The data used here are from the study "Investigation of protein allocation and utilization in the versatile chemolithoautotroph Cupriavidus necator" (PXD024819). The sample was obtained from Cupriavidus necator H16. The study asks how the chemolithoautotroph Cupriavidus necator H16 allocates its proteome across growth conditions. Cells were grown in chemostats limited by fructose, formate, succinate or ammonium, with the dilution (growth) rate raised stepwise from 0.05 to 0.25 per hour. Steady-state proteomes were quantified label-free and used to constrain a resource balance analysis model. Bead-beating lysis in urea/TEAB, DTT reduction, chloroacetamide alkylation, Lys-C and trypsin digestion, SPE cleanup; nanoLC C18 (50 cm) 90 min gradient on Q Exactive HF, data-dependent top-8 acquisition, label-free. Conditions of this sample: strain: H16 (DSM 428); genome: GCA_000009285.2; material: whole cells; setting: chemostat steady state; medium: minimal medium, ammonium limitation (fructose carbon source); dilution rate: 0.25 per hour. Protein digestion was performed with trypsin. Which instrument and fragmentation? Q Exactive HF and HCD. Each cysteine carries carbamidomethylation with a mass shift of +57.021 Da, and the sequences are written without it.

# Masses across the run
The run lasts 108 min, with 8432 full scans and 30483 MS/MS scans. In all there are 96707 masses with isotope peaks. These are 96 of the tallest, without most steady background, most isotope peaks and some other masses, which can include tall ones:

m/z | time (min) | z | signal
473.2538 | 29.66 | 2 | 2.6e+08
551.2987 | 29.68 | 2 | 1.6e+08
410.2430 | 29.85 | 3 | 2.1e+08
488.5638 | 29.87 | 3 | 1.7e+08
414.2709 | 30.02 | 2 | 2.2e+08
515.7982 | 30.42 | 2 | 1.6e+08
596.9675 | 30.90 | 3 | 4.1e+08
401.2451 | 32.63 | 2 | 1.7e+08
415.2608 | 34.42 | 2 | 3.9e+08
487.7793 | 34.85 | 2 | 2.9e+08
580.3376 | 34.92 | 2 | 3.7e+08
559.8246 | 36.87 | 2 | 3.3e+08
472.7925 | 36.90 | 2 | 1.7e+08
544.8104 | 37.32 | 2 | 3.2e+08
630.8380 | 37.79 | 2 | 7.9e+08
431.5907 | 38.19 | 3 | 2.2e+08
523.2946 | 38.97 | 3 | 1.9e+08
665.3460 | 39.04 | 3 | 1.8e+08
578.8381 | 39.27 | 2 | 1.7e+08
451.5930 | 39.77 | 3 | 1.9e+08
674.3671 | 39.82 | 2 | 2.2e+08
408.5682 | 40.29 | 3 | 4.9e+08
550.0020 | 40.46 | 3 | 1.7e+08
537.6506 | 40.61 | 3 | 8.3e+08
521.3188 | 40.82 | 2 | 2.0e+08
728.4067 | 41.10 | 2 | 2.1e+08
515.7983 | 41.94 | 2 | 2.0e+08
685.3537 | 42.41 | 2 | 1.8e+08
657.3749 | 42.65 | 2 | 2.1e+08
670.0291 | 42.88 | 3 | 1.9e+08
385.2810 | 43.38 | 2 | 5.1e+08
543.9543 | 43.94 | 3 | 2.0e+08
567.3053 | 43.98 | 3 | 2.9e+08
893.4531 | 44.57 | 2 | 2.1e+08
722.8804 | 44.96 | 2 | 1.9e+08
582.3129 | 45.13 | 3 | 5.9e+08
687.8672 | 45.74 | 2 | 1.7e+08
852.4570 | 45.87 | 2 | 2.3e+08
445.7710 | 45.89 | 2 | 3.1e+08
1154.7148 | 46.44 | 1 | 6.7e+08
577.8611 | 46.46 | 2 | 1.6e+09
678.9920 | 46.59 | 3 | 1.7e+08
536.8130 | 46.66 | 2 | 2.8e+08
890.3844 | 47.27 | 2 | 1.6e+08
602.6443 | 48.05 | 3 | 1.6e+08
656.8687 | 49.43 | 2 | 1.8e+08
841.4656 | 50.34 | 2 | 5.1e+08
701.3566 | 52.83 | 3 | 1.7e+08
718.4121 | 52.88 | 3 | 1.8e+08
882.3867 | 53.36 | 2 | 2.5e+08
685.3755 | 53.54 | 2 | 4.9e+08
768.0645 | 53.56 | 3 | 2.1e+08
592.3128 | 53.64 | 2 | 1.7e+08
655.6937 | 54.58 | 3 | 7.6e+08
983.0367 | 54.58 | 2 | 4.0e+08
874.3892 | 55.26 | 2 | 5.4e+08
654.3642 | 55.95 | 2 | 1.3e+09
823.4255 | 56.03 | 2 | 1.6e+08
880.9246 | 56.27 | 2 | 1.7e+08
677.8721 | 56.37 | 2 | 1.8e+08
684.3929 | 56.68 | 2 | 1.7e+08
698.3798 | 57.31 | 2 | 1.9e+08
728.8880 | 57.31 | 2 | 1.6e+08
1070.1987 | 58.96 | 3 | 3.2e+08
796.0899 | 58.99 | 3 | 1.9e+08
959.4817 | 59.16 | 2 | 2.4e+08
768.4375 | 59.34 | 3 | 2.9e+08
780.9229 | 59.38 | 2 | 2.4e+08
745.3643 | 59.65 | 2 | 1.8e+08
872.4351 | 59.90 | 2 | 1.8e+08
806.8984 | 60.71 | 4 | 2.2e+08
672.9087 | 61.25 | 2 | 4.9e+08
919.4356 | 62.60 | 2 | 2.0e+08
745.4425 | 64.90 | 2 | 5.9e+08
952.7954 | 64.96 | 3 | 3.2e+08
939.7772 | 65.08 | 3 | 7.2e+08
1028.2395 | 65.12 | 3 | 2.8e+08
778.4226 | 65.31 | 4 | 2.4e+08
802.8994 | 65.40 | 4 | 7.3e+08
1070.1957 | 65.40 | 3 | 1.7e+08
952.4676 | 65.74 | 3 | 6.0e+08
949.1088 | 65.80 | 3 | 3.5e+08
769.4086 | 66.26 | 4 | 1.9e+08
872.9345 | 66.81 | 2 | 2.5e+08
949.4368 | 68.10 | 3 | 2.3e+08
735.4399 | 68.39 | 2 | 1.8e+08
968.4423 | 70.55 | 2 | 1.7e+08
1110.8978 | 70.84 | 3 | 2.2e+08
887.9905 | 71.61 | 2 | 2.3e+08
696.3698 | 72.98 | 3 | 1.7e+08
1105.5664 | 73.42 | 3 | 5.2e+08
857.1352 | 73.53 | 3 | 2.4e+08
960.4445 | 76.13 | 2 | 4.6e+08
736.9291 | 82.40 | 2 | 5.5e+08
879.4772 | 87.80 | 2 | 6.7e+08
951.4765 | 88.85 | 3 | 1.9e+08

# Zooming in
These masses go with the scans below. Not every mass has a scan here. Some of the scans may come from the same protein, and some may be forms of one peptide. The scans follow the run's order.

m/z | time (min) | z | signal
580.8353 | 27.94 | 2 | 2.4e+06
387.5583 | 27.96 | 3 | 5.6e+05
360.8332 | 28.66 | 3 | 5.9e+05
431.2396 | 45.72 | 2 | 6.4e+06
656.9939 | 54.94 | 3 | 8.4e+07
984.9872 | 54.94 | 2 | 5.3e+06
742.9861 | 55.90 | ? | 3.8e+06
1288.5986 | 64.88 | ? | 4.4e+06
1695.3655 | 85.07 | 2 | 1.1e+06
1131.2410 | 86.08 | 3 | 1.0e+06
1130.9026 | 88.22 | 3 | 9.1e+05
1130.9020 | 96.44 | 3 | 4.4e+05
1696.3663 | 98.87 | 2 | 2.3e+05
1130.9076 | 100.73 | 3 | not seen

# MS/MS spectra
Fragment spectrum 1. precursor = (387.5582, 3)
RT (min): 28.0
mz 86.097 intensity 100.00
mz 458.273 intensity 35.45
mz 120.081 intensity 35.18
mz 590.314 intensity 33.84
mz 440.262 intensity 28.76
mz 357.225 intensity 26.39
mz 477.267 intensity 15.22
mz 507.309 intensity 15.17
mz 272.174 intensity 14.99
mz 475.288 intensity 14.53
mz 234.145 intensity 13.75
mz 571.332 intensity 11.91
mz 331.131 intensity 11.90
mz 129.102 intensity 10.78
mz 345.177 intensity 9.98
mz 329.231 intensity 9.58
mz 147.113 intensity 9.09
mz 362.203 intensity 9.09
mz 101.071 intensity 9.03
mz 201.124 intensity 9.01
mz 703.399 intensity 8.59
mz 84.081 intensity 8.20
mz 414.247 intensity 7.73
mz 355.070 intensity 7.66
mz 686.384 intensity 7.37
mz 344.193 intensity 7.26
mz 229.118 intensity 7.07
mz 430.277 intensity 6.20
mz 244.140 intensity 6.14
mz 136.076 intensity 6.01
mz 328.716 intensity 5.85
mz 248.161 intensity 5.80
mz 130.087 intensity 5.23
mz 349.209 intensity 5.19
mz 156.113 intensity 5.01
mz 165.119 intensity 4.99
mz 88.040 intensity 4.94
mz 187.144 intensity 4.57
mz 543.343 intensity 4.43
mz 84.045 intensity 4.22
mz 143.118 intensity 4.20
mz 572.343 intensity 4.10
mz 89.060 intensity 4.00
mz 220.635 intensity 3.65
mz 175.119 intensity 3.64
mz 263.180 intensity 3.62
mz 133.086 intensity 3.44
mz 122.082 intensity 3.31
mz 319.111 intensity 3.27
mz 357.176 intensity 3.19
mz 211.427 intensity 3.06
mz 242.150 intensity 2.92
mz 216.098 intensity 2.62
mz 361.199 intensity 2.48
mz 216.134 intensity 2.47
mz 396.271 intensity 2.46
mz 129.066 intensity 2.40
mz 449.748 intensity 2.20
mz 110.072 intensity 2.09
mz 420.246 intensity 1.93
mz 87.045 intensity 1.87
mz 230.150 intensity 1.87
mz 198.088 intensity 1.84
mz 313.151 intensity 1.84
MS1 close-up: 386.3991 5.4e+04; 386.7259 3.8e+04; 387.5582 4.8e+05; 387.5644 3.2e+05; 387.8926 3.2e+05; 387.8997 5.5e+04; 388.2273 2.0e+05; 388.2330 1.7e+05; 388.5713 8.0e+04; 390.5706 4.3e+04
Match: RSITLDLQSK
Reliability: very strong, 99%
Alternative assignments: none in contention
From: CoA transferase (H16_B1449, Q0K187)
Peaks accounted for: 84.045 imm. Q-NH3, 84.081 imm. K-NH3, 86.097 imm. L/I, 88.040 imm. D, 101.071 imm. Q, 129.102 y1-H2O, 130.087 y1-NH3, 147.113 y1, 198.088 QS-H2O internal, 201.124 SI internal, 216.098 QS internal, 216.134 y2-H2O, 220.635 b4-H2O^2, 229.118 LD internal, 234.145 y2, 242.150 LQ internal, 244.140 b2, 329.231 a3, 344.193 y3-H2O, 345.177 y3-NH3, 357.176 DLQ internal, 357.225 b3, 362.203 y3, 430.277 a4, 440.262 b4-H2O, 458.273 b4, 475.288 y4, 590.314 y5, 686.384 b6, 703.399 y6

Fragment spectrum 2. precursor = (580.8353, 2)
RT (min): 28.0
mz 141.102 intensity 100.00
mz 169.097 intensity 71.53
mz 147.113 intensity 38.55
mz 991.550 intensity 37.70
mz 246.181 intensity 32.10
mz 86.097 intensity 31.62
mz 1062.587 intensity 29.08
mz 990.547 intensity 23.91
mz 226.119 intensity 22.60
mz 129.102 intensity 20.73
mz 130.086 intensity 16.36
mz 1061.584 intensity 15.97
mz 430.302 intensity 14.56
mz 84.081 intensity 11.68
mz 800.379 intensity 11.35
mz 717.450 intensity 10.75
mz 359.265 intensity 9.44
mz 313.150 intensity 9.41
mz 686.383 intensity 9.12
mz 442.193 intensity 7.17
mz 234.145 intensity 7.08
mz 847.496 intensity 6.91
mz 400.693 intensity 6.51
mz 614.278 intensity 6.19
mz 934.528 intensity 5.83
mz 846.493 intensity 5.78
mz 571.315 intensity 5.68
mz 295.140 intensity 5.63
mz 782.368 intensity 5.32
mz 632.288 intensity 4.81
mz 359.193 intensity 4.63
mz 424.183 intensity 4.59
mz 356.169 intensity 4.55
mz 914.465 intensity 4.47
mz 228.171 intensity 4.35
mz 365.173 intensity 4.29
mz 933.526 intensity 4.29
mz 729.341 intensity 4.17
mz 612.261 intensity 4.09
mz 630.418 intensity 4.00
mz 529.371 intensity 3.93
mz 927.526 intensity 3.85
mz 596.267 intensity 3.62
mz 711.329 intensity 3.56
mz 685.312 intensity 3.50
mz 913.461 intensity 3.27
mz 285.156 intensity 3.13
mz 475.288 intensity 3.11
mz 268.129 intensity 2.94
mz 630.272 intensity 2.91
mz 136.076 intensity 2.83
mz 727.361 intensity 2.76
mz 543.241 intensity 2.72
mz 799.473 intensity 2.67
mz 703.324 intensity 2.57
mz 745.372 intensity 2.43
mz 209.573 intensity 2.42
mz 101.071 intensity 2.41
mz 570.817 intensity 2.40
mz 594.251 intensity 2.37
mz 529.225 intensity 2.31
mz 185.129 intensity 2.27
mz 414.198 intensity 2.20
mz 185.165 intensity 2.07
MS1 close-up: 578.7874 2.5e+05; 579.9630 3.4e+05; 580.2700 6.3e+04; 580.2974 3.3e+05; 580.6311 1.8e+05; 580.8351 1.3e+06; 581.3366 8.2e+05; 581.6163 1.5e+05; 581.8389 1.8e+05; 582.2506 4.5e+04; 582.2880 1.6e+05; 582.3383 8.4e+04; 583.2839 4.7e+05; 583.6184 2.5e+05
The same neutral mass as scan 1, at another charge and at about the same time. Recurring here: that scan's b6, y1, y2 and y4.
Match: RSITLDLQSK
Reliability: strong, 90%
Alternative assignments: none in contention
From: CoA transferase (H16_B1449, Q0K187)
Peaks accounted for: 84.081 imm. K-NH3, 86.097 imm. L/I, 101.071 imm. Q, 129.102 y1-H2O, 130.086 y1-NH3, 147.113 y1, 234.145 y2, 475.288 y4, 686.383 b6, 799.473 b7, 927.526 b8

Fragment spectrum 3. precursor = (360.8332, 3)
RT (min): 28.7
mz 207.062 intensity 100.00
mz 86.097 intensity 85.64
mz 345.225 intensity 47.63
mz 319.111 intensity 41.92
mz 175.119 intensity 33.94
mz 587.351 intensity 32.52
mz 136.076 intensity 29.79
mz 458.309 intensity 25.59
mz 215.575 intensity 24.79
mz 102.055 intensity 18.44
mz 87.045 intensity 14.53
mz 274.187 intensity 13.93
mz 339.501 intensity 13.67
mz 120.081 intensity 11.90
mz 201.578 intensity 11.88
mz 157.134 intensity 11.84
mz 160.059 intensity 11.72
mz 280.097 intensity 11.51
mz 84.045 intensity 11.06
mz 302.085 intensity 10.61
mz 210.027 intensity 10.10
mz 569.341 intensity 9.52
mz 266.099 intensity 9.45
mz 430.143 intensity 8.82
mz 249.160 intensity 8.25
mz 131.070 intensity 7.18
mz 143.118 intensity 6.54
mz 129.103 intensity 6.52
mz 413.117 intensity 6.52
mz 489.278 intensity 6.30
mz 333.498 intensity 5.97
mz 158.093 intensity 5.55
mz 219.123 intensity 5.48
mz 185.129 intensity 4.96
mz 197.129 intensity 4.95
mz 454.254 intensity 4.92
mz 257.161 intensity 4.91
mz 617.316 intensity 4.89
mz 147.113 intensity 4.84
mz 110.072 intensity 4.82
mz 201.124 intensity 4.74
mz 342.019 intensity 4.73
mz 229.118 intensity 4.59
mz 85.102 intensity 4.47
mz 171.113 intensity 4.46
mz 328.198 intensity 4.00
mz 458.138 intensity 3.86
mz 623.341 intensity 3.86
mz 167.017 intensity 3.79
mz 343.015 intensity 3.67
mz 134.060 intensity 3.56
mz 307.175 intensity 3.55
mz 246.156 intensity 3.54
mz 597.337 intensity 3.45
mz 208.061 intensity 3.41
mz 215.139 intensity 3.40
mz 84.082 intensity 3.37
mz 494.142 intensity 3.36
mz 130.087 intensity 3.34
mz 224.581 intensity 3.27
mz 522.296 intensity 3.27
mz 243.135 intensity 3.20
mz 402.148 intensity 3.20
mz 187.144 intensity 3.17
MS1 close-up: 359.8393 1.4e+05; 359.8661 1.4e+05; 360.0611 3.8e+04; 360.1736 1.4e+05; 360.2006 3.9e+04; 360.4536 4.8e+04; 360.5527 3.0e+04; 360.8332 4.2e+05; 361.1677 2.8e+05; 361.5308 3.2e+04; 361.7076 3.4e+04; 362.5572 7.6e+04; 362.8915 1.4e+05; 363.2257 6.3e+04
Match: not identified

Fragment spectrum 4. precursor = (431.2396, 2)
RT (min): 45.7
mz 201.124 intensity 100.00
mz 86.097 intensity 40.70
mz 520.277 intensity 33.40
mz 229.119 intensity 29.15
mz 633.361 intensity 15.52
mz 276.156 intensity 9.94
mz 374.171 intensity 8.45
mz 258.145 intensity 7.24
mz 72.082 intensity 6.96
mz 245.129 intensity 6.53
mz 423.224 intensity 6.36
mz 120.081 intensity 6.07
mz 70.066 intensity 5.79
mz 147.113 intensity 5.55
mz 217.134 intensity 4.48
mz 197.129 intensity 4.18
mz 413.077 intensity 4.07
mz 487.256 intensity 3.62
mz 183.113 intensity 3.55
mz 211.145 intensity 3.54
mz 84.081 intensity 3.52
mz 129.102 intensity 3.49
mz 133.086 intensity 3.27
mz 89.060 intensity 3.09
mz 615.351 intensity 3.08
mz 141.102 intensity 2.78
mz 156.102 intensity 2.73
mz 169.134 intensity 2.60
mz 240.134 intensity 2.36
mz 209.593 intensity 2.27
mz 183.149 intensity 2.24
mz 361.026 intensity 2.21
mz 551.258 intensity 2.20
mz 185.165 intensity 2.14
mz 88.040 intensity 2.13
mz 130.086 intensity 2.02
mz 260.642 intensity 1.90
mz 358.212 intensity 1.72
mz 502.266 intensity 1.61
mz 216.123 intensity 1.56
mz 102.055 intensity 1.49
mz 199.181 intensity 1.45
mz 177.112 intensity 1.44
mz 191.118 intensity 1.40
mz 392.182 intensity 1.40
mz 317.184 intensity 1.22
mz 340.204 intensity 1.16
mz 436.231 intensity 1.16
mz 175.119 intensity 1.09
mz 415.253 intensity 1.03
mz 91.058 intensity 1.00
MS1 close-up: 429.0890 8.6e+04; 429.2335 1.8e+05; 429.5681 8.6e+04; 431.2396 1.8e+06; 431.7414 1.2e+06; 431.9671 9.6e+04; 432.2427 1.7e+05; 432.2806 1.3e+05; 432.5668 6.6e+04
Match: DILPFEK
Reliability: very strong, 99%
Alternative assignments: none in contention
From: ATP synthase subunit alpha (atpA, Q0K5M5)
Peaks accounted for: 70.066 imm. P, 84.081 imm. K-NH3, 86.097 imm. L/I, 88.040 a1, 102.055 imm. E, 120.081 imm. F, 129.102 y1-H2O, 130.086 y1-NH3, 147.113 y1, 183.149 LP-CO internal, 201.124 a2, 211.145 LP internal, 217.134 PF-CO internal, 229.119 b2, 245.129 PF internal, 258.145 y2-H2O, 260.642 y4^2, 276.156 y2, 317.184 y5^2, 358.212 LPF internal, 374.171 PFE internal, 423.224 y3, 487.256 LPFE internal, 502.266 y4-H2O, 520.277 y4, 615.351 y5-H2O, 633.361 y5

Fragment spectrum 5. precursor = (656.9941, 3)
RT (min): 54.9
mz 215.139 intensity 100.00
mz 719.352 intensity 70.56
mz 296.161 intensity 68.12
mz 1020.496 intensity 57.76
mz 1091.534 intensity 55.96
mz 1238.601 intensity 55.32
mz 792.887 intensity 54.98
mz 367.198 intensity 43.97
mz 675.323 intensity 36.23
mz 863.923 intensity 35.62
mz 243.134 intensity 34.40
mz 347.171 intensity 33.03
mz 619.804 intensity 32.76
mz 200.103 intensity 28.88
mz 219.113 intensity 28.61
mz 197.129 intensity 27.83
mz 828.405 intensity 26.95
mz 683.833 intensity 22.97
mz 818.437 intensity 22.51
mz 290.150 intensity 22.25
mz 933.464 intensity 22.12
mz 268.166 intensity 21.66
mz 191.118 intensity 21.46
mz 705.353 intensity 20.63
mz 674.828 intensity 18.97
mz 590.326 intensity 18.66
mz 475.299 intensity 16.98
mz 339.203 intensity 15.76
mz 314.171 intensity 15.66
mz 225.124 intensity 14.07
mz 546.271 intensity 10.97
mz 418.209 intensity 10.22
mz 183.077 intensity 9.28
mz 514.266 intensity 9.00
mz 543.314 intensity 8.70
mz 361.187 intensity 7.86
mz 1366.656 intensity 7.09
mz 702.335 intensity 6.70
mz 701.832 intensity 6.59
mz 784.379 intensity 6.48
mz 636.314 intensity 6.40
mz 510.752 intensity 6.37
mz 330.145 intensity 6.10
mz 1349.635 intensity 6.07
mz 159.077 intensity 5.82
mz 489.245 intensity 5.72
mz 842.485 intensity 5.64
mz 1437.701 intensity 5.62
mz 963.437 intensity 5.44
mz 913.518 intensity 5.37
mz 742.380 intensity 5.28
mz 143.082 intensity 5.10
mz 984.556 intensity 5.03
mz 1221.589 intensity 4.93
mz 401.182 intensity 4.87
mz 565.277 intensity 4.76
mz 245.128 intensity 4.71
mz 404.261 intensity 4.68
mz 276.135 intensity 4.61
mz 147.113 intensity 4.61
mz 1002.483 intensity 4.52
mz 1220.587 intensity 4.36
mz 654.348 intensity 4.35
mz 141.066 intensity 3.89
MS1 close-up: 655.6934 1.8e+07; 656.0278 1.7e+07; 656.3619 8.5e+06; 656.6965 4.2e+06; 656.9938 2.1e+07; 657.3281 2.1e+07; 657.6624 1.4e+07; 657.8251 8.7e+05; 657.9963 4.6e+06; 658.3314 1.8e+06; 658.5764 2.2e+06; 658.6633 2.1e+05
Match: ELAAFAQFASDLDDATRK
Reliability: very strong, 99%
Alternative assignments: none in contention
From: ATP synthase subunit alpha (atpA, Q0K5M5)
Peaks accounted for: 141.066 AS-H2O internal, 143.082 AA internal, 147.113 y1, 159.077 AS internal, 191.118 AF-CO internal, 200.103 AQ internal, 215.139 a2, 219.113 AF internal, 225.124 b2-H2O, 243.134 b2, 276.135 QF internal, 290.150 AAF internal, 296.161 b3-H2O, 314.171 b3, 347.171 FAQ internal, 361.187 AAFA internal, 367.198 b4-H2O, 404.261 y3, 418.209 AFAQ internal, 475.299 y4, 510.752 y9^2, 514.266 b5-H2O, 546.271 y10^2, 590.326 y5, 619.804 y11^2, 674.828 y12-H2O^2, 675.323 y12-NH3^2, 683.833 y12^2, 705.353 y6, 719.352 y13^2, 784.379 y14-NH3^2, 792.887 y14^2, 818.437 y7, 828.405 y15^2, 863.923 y16^2, 933.464 y8, 1002.483 y9-H2O, 1020.496 y9, 1091.534 y10, 1220.587 y11-H2O, 1221.589 y11-H2O+i, 1238.601 y11, 1349.635 y12-NH3, 1366.656 y12, 1437.701 y13

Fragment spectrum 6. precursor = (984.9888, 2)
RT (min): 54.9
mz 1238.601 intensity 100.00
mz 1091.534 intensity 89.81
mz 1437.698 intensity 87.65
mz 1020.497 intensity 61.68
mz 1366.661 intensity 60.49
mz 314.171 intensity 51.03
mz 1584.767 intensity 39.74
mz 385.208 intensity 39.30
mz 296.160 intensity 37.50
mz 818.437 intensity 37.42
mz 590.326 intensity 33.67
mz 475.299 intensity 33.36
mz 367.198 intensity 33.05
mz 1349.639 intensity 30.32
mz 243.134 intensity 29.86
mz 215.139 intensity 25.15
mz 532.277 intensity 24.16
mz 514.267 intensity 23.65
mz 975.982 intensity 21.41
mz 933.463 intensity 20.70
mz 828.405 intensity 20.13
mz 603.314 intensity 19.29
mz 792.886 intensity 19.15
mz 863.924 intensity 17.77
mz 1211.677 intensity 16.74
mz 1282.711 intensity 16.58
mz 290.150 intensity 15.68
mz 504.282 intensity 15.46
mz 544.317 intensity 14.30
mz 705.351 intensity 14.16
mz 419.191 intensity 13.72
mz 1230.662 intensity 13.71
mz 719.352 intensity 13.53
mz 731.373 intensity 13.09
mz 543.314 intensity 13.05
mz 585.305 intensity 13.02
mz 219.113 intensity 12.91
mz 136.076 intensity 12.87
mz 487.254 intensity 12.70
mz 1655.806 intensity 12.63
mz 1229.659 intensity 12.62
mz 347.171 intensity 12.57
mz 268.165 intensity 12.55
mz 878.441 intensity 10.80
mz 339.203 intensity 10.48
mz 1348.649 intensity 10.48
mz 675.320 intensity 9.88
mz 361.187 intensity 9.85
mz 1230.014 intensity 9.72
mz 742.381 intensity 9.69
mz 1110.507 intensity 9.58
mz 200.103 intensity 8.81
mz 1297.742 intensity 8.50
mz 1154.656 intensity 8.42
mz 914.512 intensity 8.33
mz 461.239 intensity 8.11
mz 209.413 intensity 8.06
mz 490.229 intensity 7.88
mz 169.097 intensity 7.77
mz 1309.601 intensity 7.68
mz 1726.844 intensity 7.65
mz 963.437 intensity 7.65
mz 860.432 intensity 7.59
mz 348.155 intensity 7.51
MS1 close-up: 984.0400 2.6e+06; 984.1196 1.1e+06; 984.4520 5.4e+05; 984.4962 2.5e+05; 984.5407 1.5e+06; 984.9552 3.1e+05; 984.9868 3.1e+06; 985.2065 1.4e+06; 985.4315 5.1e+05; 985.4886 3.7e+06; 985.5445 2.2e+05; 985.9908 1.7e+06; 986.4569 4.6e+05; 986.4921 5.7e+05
Same neutral mass as scan 5, at another charge and at about the same time. The peaks in common include that scan's y10, y11, y12, y13, y13^2, y14^2, y15^2 and y16^2.
Match: ELAAFAQFASDLDDATRK
Reliability: very strong, 99%
Alternative assignments: none in contention
From: ATP synthase subunit alpha (atpA, Q0K5M5)
Peaks accounted for: 200.103 AQ internal, 215.139 a2, 219.113 AF internal, 243.134 b2, 290.150 AAF internal, 296.160 b3-H2O, 314.171 b3, 347.171 FAQ internal, 361.187 AAFA internal, 367.198 b4-H2O, 385.208 b4, 475.299 y4, 504.282 a5, 514.267 b5-H2O, 532.277 b5, 585.305 b6-H2O, 590.326 y5, 603.314 b6, 675.320 y12-NH3^2, 705.351 y6, 719.352 y13^2, 731.373 b7, 792.886 y14^2, 818.437 y7, 828.405 y15^2, 860.432 b8-H2O, 863.924 y16^2, 878.441 b8, 933.463 y8, 975.982 prec-H2O^2, 1020.497 y9, 1091.534 y10, 1238.601 y11, 1348.649 y12-H2O, 1349.639 y12-NH3, 1366.661 y12, 1437.698 y13, 1584.767 y14, 1655.806 y15, 1726.844 y16

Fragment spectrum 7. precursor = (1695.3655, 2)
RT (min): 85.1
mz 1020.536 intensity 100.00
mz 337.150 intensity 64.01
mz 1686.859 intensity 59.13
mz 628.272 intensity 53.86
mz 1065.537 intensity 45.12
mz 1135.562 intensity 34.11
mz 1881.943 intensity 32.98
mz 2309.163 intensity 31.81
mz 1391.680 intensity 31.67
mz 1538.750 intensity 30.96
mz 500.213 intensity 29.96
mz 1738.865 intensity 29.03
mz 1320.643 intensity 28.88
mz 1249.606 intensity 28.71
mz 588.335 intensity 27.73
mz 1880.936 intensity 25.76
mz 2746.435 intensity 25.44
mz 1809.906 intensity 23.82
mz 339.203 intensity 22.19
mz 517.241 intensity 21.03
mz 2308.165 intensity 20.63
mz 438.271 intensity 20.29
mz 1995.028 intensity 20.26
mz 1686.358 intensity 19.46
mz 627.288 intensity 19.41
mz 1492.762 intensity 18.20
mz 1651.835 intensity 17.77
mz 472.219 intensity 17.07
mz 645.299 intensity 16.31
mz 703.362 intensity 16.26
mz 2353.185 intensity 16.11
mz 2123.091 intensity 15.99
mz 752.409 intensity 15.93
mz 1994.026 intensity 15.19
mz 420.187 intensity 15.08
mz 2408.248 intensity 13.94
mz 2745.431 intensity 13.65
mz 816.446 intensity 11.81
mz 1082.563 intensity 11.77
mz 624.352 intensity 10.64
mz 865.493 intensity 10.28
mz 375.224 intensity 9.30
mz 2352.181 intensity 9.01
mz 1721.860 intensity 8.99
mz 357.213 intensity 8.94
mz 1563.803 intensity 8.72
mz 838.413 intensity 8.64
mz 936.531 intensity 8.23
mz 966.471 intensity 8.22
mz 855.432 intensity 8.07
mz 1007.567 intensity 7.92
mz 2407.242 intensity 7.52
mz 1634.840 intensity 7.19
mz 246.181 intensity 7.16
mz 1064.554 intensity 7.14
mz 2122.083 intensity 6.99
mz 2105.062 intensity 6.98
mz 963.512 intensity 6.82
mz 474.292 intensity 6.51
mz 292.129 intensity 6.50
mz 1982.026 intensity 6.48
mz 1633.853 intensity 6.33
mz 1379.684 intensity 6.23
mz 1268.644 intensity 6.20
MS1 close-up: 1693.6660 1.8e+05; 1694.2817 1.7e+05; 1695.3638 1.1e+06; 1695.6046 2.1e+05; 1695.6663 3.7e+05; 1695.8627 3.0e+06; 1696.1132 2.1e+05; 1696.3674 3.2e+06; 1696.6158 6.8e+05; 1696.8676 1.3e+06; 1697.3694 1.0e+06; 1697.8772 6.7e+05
Match: QPQYQPLQVWQLAASLFAANN(deam)GFLDNVEVK
Reliability: very strong, 99%
Alternative assignments: none in contention
From: ATP synthase subunit alpha (atpA, Q0K5M5)
Peaks accounted for: 246.181 y2, 292.129 QY internal, 337.150 b3-NH3, 339.203 QPL internal, 357.213 y3-H2O, 375.224 y3, 420.187 QYQ internal, 438.271 PLQV internal, 474.292 y4, 500.213 b4-NH3, 517.241 b4, 588.335 y5, 624.352 PLQVW internal, 627.288 b5-H2O, 628.272 b5-NH3, 645.299 b5, 703.362 y6, 752.409 PLQVWQ internal, 816.446 y7, 838.413 b7-NH3, 855.432 b7, 963.512 y8, 966.471 b8-NH3, 1020.536 y9, 1064.554 b9-H2O, 1065.537 b9-NH3, 1082.563 b9, 1135.562 y10, 1249.606 y11, 1268.644 b10, 1320.643 y12, 1379.684 b11-NH3, 1391.680 y13, 1492.762 b12-NH3, 1538.750 y14, 1563.803 b13-NH3, 1633.853 b14-H2O, 1634.840 b14-NH3, 1686.358 prec-H2O^2, 1686.859 prec-NH3^2, 1721.860 b15-NH3, 1809.906 y17, 1880.936 y18, 1881.943 y18+i, 1982.026 b17-NH3, 1994.026 y19, 1995.028 y19+i, 2105.062 y20-NH3, 2122.083 y20, 2123.091 b19-H2O, 2308.165 y21, 2309.163 y21+i, 2352.181 b21-H2O, 2353.185 b21-H2O+i, 2407.242 y22, 2408.248 y22+i, 2745.431 y25, 2746.435 y25+i

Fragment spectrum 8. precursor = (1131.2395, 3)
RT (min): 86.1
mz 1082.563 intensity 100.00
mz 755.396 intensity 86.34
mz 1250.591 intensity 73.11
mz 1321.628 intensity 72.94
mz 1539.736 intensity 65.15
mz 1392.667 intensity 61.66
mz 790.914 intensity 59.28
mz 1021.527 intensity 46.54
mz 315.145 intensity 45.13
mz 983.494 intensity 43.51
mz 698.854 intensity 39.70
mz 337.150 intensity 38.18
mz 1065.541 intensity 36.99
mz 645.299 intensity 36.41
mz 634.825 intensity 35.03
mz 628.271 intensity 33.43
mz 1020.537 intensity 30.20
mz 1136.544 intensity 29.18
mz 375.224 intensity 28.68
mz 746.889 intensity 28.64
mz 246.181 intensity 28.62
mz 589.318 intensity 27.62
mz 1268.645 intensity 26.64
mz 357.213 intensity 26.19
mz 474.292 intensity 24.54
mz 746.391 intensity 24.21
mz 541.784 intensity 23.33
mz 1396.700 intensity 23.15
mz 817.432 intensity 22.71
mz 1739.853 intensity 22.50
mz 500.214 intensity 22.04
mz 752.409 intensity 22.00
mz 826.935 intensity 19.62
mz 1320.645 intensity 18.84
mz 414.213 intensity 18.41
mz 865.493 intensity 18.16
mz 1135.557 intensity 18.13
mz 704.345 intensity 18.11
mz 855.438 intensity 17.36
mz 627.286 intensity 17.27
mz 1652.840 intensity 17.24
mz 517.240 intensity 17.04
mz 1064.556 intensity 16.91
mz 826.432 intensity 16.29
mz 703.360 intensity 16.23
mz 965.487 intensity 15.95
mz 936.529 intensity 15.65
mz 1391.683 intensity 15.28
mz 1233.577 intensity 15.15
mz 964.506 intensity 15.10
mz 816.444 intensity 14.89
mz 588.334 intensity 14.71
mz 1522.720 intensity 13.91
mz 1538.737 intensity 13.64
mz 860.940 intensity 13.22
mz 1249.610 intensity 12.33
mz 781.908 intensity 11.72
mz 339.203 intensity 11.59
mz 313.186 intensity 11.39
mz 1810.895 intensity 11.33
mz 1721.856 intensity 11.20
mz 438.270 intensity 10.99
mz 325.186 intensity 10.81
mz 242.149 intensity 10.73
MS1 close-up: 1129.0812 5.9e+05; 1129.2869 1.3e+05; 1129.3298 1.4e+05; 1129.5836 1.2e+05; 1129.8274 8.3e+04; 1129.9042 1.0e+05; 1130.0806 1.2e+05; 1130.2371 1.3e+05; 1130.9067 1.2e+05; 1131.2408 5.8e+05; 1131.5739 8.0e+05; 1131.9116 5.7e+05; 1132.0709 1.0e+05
Match: QPQYQPLQVWQLAASLFAANNGFLDN(deam)VEVK selected as M+2
Reliability: weak, 60%
Alternative assignments: QPQYQPLQVWQLAASLFAANN(deam)GFLDNVEVK selected as M+2 [very weak, 30%]
From: ATP synthase subunit alpha (atpA, Q0K5M5)
Peaks accounted for, assuming the first: 242.149 LQ internal, 246.181 y2, 313.186 QLA internal, 315.145 WQ internal, 337.150 b3-NH3, 339.203 QPL internal, 357.213 y3-H2O, 375.224 y3, 414.213 QVW internal, 438.270 PLQV internal, 474.292 y4, 500.214 b4-NH3, 517.240 b4, 589.318 y5, 627.286 b5-H2O, 628.271 b5-NH3, 645.299 b5, 704.345 y6, 752.409 PLQVWQ internal, 817.432 y7, 855.438 b7, 860.940 y16-H2O^2, 964.506 y8, 965.487 b8-H2O, 983.494 b8, 1021.527 y9, 1064.556 b9-H2O, 1065.541 b9-NH3, 1082.563 b9, 1135.557 y10, 1249.610 y11, 1268.645 b10, 1320.645 y12, 1391.683 y13, 1396.700 b11, 1538.737 y14, 1539.736 y14+i, 1721.856 b15-NH3

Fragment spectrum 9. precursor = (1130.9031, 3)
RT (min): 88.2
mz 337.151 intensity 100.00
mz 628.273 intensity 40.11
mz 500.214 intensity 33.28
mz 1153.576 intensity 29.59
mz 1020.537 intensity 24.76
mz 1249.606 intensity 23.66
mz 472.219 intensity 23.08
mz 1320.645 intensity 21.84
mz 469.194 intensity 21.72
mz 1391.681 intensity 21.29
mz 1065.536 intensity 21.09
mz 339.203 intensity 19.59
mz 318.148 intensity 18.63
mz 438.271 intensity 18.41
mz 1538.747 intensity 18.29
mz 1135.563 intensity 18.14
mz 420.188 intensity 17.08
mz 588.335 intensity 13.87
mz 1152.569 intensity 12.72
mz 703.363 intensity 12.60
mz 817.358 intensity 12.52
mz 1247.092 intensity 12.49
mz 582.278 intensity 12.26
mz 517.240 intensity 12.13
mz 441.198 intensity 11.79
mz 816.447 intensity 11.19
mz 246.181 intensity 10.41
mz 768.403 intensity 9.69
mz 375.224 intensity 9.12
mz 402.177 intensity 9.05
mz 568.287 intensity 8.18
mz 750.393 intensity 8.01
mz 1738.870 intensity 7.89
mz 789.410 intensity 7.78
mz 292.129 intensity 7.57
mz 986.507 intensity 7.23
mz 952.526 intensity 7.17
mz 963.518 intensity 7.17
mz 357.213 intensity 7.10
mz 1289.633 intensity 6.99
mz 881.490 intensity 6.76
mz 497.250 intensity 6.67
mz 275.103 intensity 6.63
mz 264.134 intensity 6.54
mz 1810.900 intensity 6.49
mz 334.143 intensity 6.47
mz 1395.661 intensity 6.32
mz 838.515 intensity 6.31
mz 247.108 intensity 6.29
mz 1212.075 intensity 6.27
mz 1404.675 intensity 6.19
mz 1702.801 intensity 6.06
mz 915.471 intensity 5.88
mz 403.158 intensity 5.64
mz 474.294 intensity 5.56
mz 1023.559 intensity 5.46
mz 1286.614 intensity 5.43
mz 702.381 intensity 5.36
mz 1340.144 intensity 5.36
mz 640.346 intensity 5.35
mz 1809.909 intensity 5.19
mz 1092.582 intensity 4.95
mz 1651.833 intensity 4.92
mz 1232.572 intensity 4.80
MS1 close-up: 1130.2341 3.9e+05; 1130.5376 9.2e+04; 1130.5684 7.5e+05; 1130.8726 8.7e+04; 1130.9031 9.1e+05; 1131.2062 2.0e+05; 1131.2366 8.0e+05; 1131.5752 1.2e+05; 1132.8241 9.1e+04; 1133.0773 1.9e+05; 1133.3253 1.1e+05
Against scan 7, this peptide measures about 0.97 Da heavier. Shared peaks include that scan's y8, y9, y10, y11, y12, y13, y14 and y17.
Match: Q(deam)PQYQPLQVWQLAASLFAANN(deam)GFLDNVEVK
Reliability: weak, 50%
Alternative assignments: QPQYQPLQVWQ(deam)LAASLFAANN(deam)GFLDNVEVK [very weak, 15%]; QPQYQPLQ(deam)VWQLAASLFAANN(deam)GFLDNVEVK [very weak, 15%]; QPQYQ(deam)PLQVWQLAASLFAANN(deam)GFLDNVEVK [very weak, 10%]
From: ATP synthase subunit alpha (atpA, Q0K5M5)
Peaks accounted for, assuming the first: 246.181 y2, 264.134 QY-CO internal, 292.129 QY internal, 337.151 b3-H2O, 339.203 QPL internal, 357.213 y3-H2O, 375.224 y3, 420.188 QYQ internal, 438.271 PLQV internal, 474.294 y4, 500.214 b4-H2O, 517.240 PQYQ internal, 568.287 y10^2, 588.335 y5, 628.273 b5-H2O, 703.363 y6, 816.447 y7, 963.518 y8, 1020.537 y9, 1065.536 b9-H2O, 1135.563 y10, 1232.572 y11-NH3, 1249.606 y11, 1320.645 y12, 1391.681 y13, 1538.747 y14, 1651.833 y15, 1738.870 y16, 1809.909 y17, 1810.900 y17+i

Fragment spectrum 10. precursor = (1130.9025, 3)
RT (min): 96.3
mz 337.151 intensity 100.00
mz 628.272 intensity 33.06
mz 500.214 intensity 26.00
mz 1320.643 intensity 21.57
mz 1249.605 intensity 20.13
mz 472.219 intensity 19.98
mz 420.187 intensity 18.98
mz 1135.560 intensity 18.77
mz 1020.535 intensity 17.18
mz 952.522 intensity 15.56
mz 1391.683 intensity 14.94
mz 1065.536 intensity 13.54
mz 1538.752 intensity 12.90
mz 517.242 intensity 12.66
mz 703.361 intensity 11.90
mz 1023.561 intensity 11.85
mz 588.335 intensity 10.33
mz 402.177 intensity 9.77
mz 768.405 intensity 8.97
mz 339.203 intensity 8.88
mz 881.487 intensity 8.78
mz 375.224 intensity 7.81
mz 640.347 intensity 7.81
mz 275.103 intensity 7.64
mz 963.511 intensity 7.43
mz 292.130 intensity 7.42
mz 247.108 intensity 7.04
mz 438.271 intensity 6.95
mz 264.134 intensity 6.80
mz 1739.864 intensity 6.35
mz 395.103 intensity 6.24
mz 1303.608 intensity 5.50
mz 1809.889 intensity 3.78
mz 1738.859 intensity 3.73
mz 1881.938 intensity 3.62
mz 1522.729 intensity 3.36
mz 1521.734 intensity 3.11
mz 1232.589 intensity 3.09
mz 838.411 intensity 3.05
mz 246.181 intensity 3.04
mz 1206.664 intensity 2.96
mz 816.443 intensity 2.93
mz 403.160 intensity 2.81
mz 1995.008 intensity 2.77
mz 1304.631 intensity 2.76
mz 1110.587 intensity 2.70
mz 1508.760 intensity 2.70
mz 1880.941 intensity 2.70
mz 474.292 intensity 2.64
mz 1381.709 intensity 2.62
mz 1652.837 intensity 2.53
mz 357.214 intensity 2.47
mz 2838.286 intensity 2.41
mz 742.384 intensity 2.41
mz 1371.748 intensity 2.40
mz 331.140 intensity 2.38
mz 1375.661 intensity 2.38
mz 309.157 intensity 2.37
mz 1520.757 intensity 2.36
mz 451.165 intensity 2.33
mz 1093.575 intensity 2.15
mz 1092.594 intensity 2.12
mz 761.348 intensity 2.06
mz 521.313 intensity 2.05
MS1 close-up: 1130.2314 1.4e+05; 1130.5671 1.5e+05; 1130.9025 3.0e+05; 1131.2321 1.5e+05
Compared with scan 7, this peptide measures about 0.97 Da heavier. Shared peaks include that scan's y9, y10, y11, y12, y13, y14, y17 and y18.
Match: Q(deam)PQYQPLQVWQLAASLFAANN(deam)GFLDNVEVK
Reliability: strong, 85%
Alternative assignments: none in contention
From: ATP synthase subunit alpha (atpA, Q0K5M5)
Peaks accounted for: 246.181 y2, 264.134 QY-CO internal, 292.130 QY internal, 337.151 b3-H2O, 339.203 QPL internal, 357.214 y3-H2O, 375.224 y3, 420.187 QYQ internal, 438.271 PLQV internal, 474.292 y4, 500.214 b4-H2O, 517.242 PQYQ internal, 588.335 y5, 628.272 b5-H2O, 703.361 y6, 816.443 y7, 838.411 b7-H2O, 963.511 y8, 1020.535 y9, 1065.536 b9-H2O, 1135.560 y10, 1232.589 y11-NH3, 1249.605 y11, 1303.608 y12-NH3, 1320.643 y12, 1391.683 y13, 1520.757 y14-H2O, 1521.734 y14-NH3, 1522.729 y14-NH3+i, 1538.752 y14, 1652.837 b14, 1738.859 y16, 1739.864 b15, 1809.889 y17, 1880.941 y18, 1881.938 y18+i

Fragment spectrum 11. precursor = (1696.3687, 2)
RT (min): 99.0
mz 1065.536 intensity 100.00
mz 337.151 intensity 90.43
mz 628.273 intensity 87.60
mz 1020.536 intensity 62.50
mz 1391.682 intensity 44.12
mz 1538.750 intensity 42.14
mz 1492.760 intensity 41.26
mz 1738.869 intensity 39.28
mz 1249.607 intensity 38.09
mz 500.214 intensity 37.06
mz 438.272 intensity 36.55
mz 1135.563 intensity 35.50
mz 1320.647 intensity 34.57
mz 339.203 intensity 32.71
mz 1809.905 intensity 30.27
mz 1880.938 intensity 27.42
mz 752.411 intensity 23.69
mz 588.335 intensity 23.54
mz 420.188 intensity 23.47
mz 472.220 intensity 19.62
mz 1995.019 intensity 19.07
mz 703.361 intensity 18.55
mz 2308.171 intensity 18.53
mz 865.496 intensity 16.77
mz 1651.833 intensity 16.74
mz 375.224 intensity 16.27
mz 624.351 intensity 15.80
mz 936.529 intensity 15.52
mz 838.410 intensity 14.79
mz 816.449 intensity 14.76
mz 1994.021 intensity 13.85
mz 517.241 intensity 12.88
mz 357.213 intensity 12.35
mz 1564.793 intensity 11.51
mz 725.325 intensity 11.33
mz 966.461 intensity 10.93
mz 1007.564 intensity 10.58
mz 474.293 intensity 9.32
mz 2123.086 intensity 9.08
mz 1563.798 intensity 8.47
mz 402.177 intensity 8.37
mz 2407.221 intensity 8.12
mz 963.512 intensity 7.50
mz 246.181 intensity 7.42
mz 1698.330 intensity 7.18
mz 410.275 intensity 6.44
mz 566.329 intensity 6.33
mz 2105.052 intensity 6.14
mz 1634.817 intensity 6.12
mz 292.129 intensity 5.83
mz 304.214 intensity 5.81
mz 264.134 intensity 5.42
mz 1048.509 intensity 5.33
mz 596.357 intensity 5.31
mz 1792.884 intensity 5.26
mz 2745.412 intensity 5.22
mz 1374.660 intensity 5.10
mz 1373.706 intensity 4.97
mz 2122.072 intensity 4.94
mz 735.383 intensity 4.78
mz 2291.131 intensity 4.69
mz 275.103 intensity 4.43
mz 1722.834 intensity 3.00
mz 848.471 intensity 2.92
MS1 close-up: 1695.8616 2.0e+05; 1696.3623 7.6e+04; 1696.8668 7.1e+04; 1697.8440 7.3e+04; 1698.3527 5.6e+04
Match: QPQYQPLQVWQLAASLFAANN(deam)GFLDNVEVK selected as M+2
Reliability: strong, 90%
Alternative assignments: none in contention
From: ATP synthase subunit alpha (atpA, Q0K5M5)
Peaks accounted for: 246.181 y2, 264.134 QY-CO internal, 292.129 QY internal, 337.151 b3-NH3, 339.203 QPL internal, 357.213 y3-H2O, 375.224 y3, 420.188 QYQ internal, 438.272 PLQV internal, 474.293 y4, 500.214 b4-NH3, 517.241 b4, 588.335 y5, 624.351 PLQVW internal, 628.273 b5-NH3, 703.361 y6, 725.325 b6-NH3, 752.411 PLQVWQ internal, 816.449 y7, 838.410 b7-NH3, 963.512 y8, 966.461 b8-NH3, 1020.536 y9, 1065.536 b9-NH3, 1135.563 y10, 1249.607 y11, 1320.647 y12, 1374.660 y13-NH3, 1391.682 y13, 1492.760 b12-NH3, 1538.750 y14, 1563.798 b13-NH3, 1564.793 b13-NH3+i, 1634.817 b14-NH3, 1792.884 y17-NH3, 1809.905 y17, 1880.938 y18, 1994.021 y19, 1995.019 y19+i, 2105.052 y20-NH3, 2122.072 y20, 2123.086 b19-H2O, 2291.131 y21-NH3, 2308.171 y21, 2407.221 y22, 2745.412 y25

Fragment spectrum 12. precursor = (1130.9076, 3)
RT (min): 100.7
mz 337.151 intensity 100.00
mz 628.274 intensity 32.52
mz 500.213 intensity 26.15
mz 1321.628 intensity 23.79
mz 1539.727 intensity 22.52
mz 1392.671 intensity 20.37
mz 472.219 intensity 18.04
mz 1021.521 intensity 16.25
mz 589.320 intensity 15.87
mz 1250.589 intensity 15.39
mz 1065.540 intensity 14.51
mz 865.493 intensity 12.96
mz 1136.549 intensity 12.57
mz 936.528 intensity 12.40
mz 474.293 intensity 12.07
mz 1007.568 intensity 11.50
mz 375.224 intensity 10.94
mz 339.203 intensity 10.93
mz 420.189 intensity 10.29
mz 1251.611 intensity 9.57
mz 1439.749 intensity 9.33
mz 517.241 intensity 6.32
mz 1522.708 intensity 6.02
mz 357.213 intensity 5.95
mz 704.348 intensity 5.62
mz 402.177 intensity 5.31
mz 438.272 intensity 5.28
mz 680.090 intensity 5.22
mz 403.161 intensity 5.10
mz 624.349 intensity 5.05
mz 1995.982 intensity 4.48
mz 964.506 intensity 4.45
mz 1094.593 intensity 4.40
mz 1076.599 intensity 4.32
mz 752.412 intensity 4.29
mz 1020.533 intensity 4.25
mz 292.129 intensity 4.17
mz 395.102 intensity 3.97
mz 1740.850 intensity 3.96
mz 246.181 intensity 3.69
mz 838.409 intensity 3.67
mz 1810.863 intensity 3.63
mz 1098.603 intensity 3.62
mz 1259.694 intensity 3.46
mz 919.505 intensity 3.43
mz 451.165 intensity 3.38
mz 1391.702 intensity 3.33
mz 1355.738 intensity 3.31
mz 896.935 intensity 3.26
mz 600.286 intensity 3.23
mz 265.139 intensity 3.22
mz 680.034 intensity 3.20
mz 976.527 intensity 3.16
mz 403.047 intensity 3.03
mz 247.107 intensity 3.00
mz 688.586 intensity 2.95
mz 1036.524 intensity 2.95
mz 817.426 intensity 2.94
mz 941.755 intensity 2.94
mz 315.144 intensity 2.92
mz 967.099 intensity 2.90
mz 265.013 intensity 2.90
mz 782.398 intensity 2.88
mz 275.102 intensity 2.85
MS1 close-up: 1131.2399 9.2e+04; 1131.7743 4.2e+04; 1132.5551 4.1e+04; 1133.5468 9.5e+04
The same precursor as scan 10, but 4 min later. A modification may sit on another residue here, which would move the fragments between the two sites. Recurring here: scan 10's y2, y3 and y4.
Match: QPQYQPLQVWQLAASLFAANN(deam)GFLDN(deam)VEVK
Reliability: very strong, 98%
Alternative assignments: none in contention
From: ATP synthase subunit alpha (atpA, Q0K5M5)
Peaks accounted for: 246.181 y2, 292.129 QY internal, 315.144 WQ internal, 337.151 b3-NH3, 339.203 QPL internal, 357.213 y3-H2O, 375.224 y3, 420.189 QYQ internal, 438.272 PLQV internal, 474.293 y4, 500.213 b4-NH3, 517.241 b4, 589.320 y5, 624.349 PLQVW internal, 628.274 b5-NH3, 704.348 y6, 752.412 PLQVWQ internal, 817.426 y7, 838.409 b7-NH3, 896.935 y17-H2O^2, 964.506 y8, 1021.521 y9, 1065.540 b9-NH3, 1136.549 y10, 1250.589 y11, 1251.611 b10-NH3, 1321.628 y12, 1392.671 y13, 1522.708 y14-NH3, 1539.727 y14

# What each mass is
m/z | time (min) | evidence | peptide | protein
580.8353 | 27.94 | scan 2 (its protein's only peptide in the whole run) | RSITLDLQSK | CoA transferase (Q0K187) (rests on one peptide)
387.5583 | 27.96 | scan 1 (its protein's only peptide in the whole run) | RSITLDLQSK | CoA transferase (Q0K187) (rests on one peptide)
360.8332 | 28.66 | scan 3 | unlabelled | -
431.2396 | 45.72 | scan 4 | DILPFEK | atpA
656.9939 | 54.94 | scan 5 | ELAAFAQFASDLDDATRK | atpA
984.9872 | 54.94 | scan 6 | ELAAFAQFASDLDDATRK | atpA
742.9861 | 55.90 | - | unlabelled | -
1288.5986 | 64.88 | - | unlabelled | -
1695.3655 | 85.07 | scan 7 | QPQYQPLQVWQLAASLFAANN(deam)GFLDNVEVK | atpA
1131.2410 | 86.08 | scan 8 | QPQYQPLQVWQLAASLFAANNGFLDN(deam)VEVK selected as M+2 (uncertain) | atpA
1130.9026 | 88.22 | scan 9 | Q(deam)PQYQPLQVWQLAASLFAANN(deam)GFLDNVEVK (site uncertain) | atpA
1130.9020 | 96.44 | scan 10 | Q(deam)PQYQPLQVWQLAASLFAANN(deam)GFLDNVEVK | atpA
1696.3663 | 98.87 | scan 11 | QPQYQPLQVWQLAASLFAANN(deam)GFLDNVEVK selected as M+2 | atpA
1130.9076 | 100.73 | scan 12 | QPQYQPLQVWQLAASLFAANN(deam)GFLDN(deam)VEVK | atpA

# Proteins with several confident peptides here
- Scans 4, 5, 6, 7, 8, 9, 10, 11 and 12: 3 peptides of ATP synthase subunit alpha (atpA, Q0K5M5). These scans cover residues 402-419 and 433-469 of its 513 residues.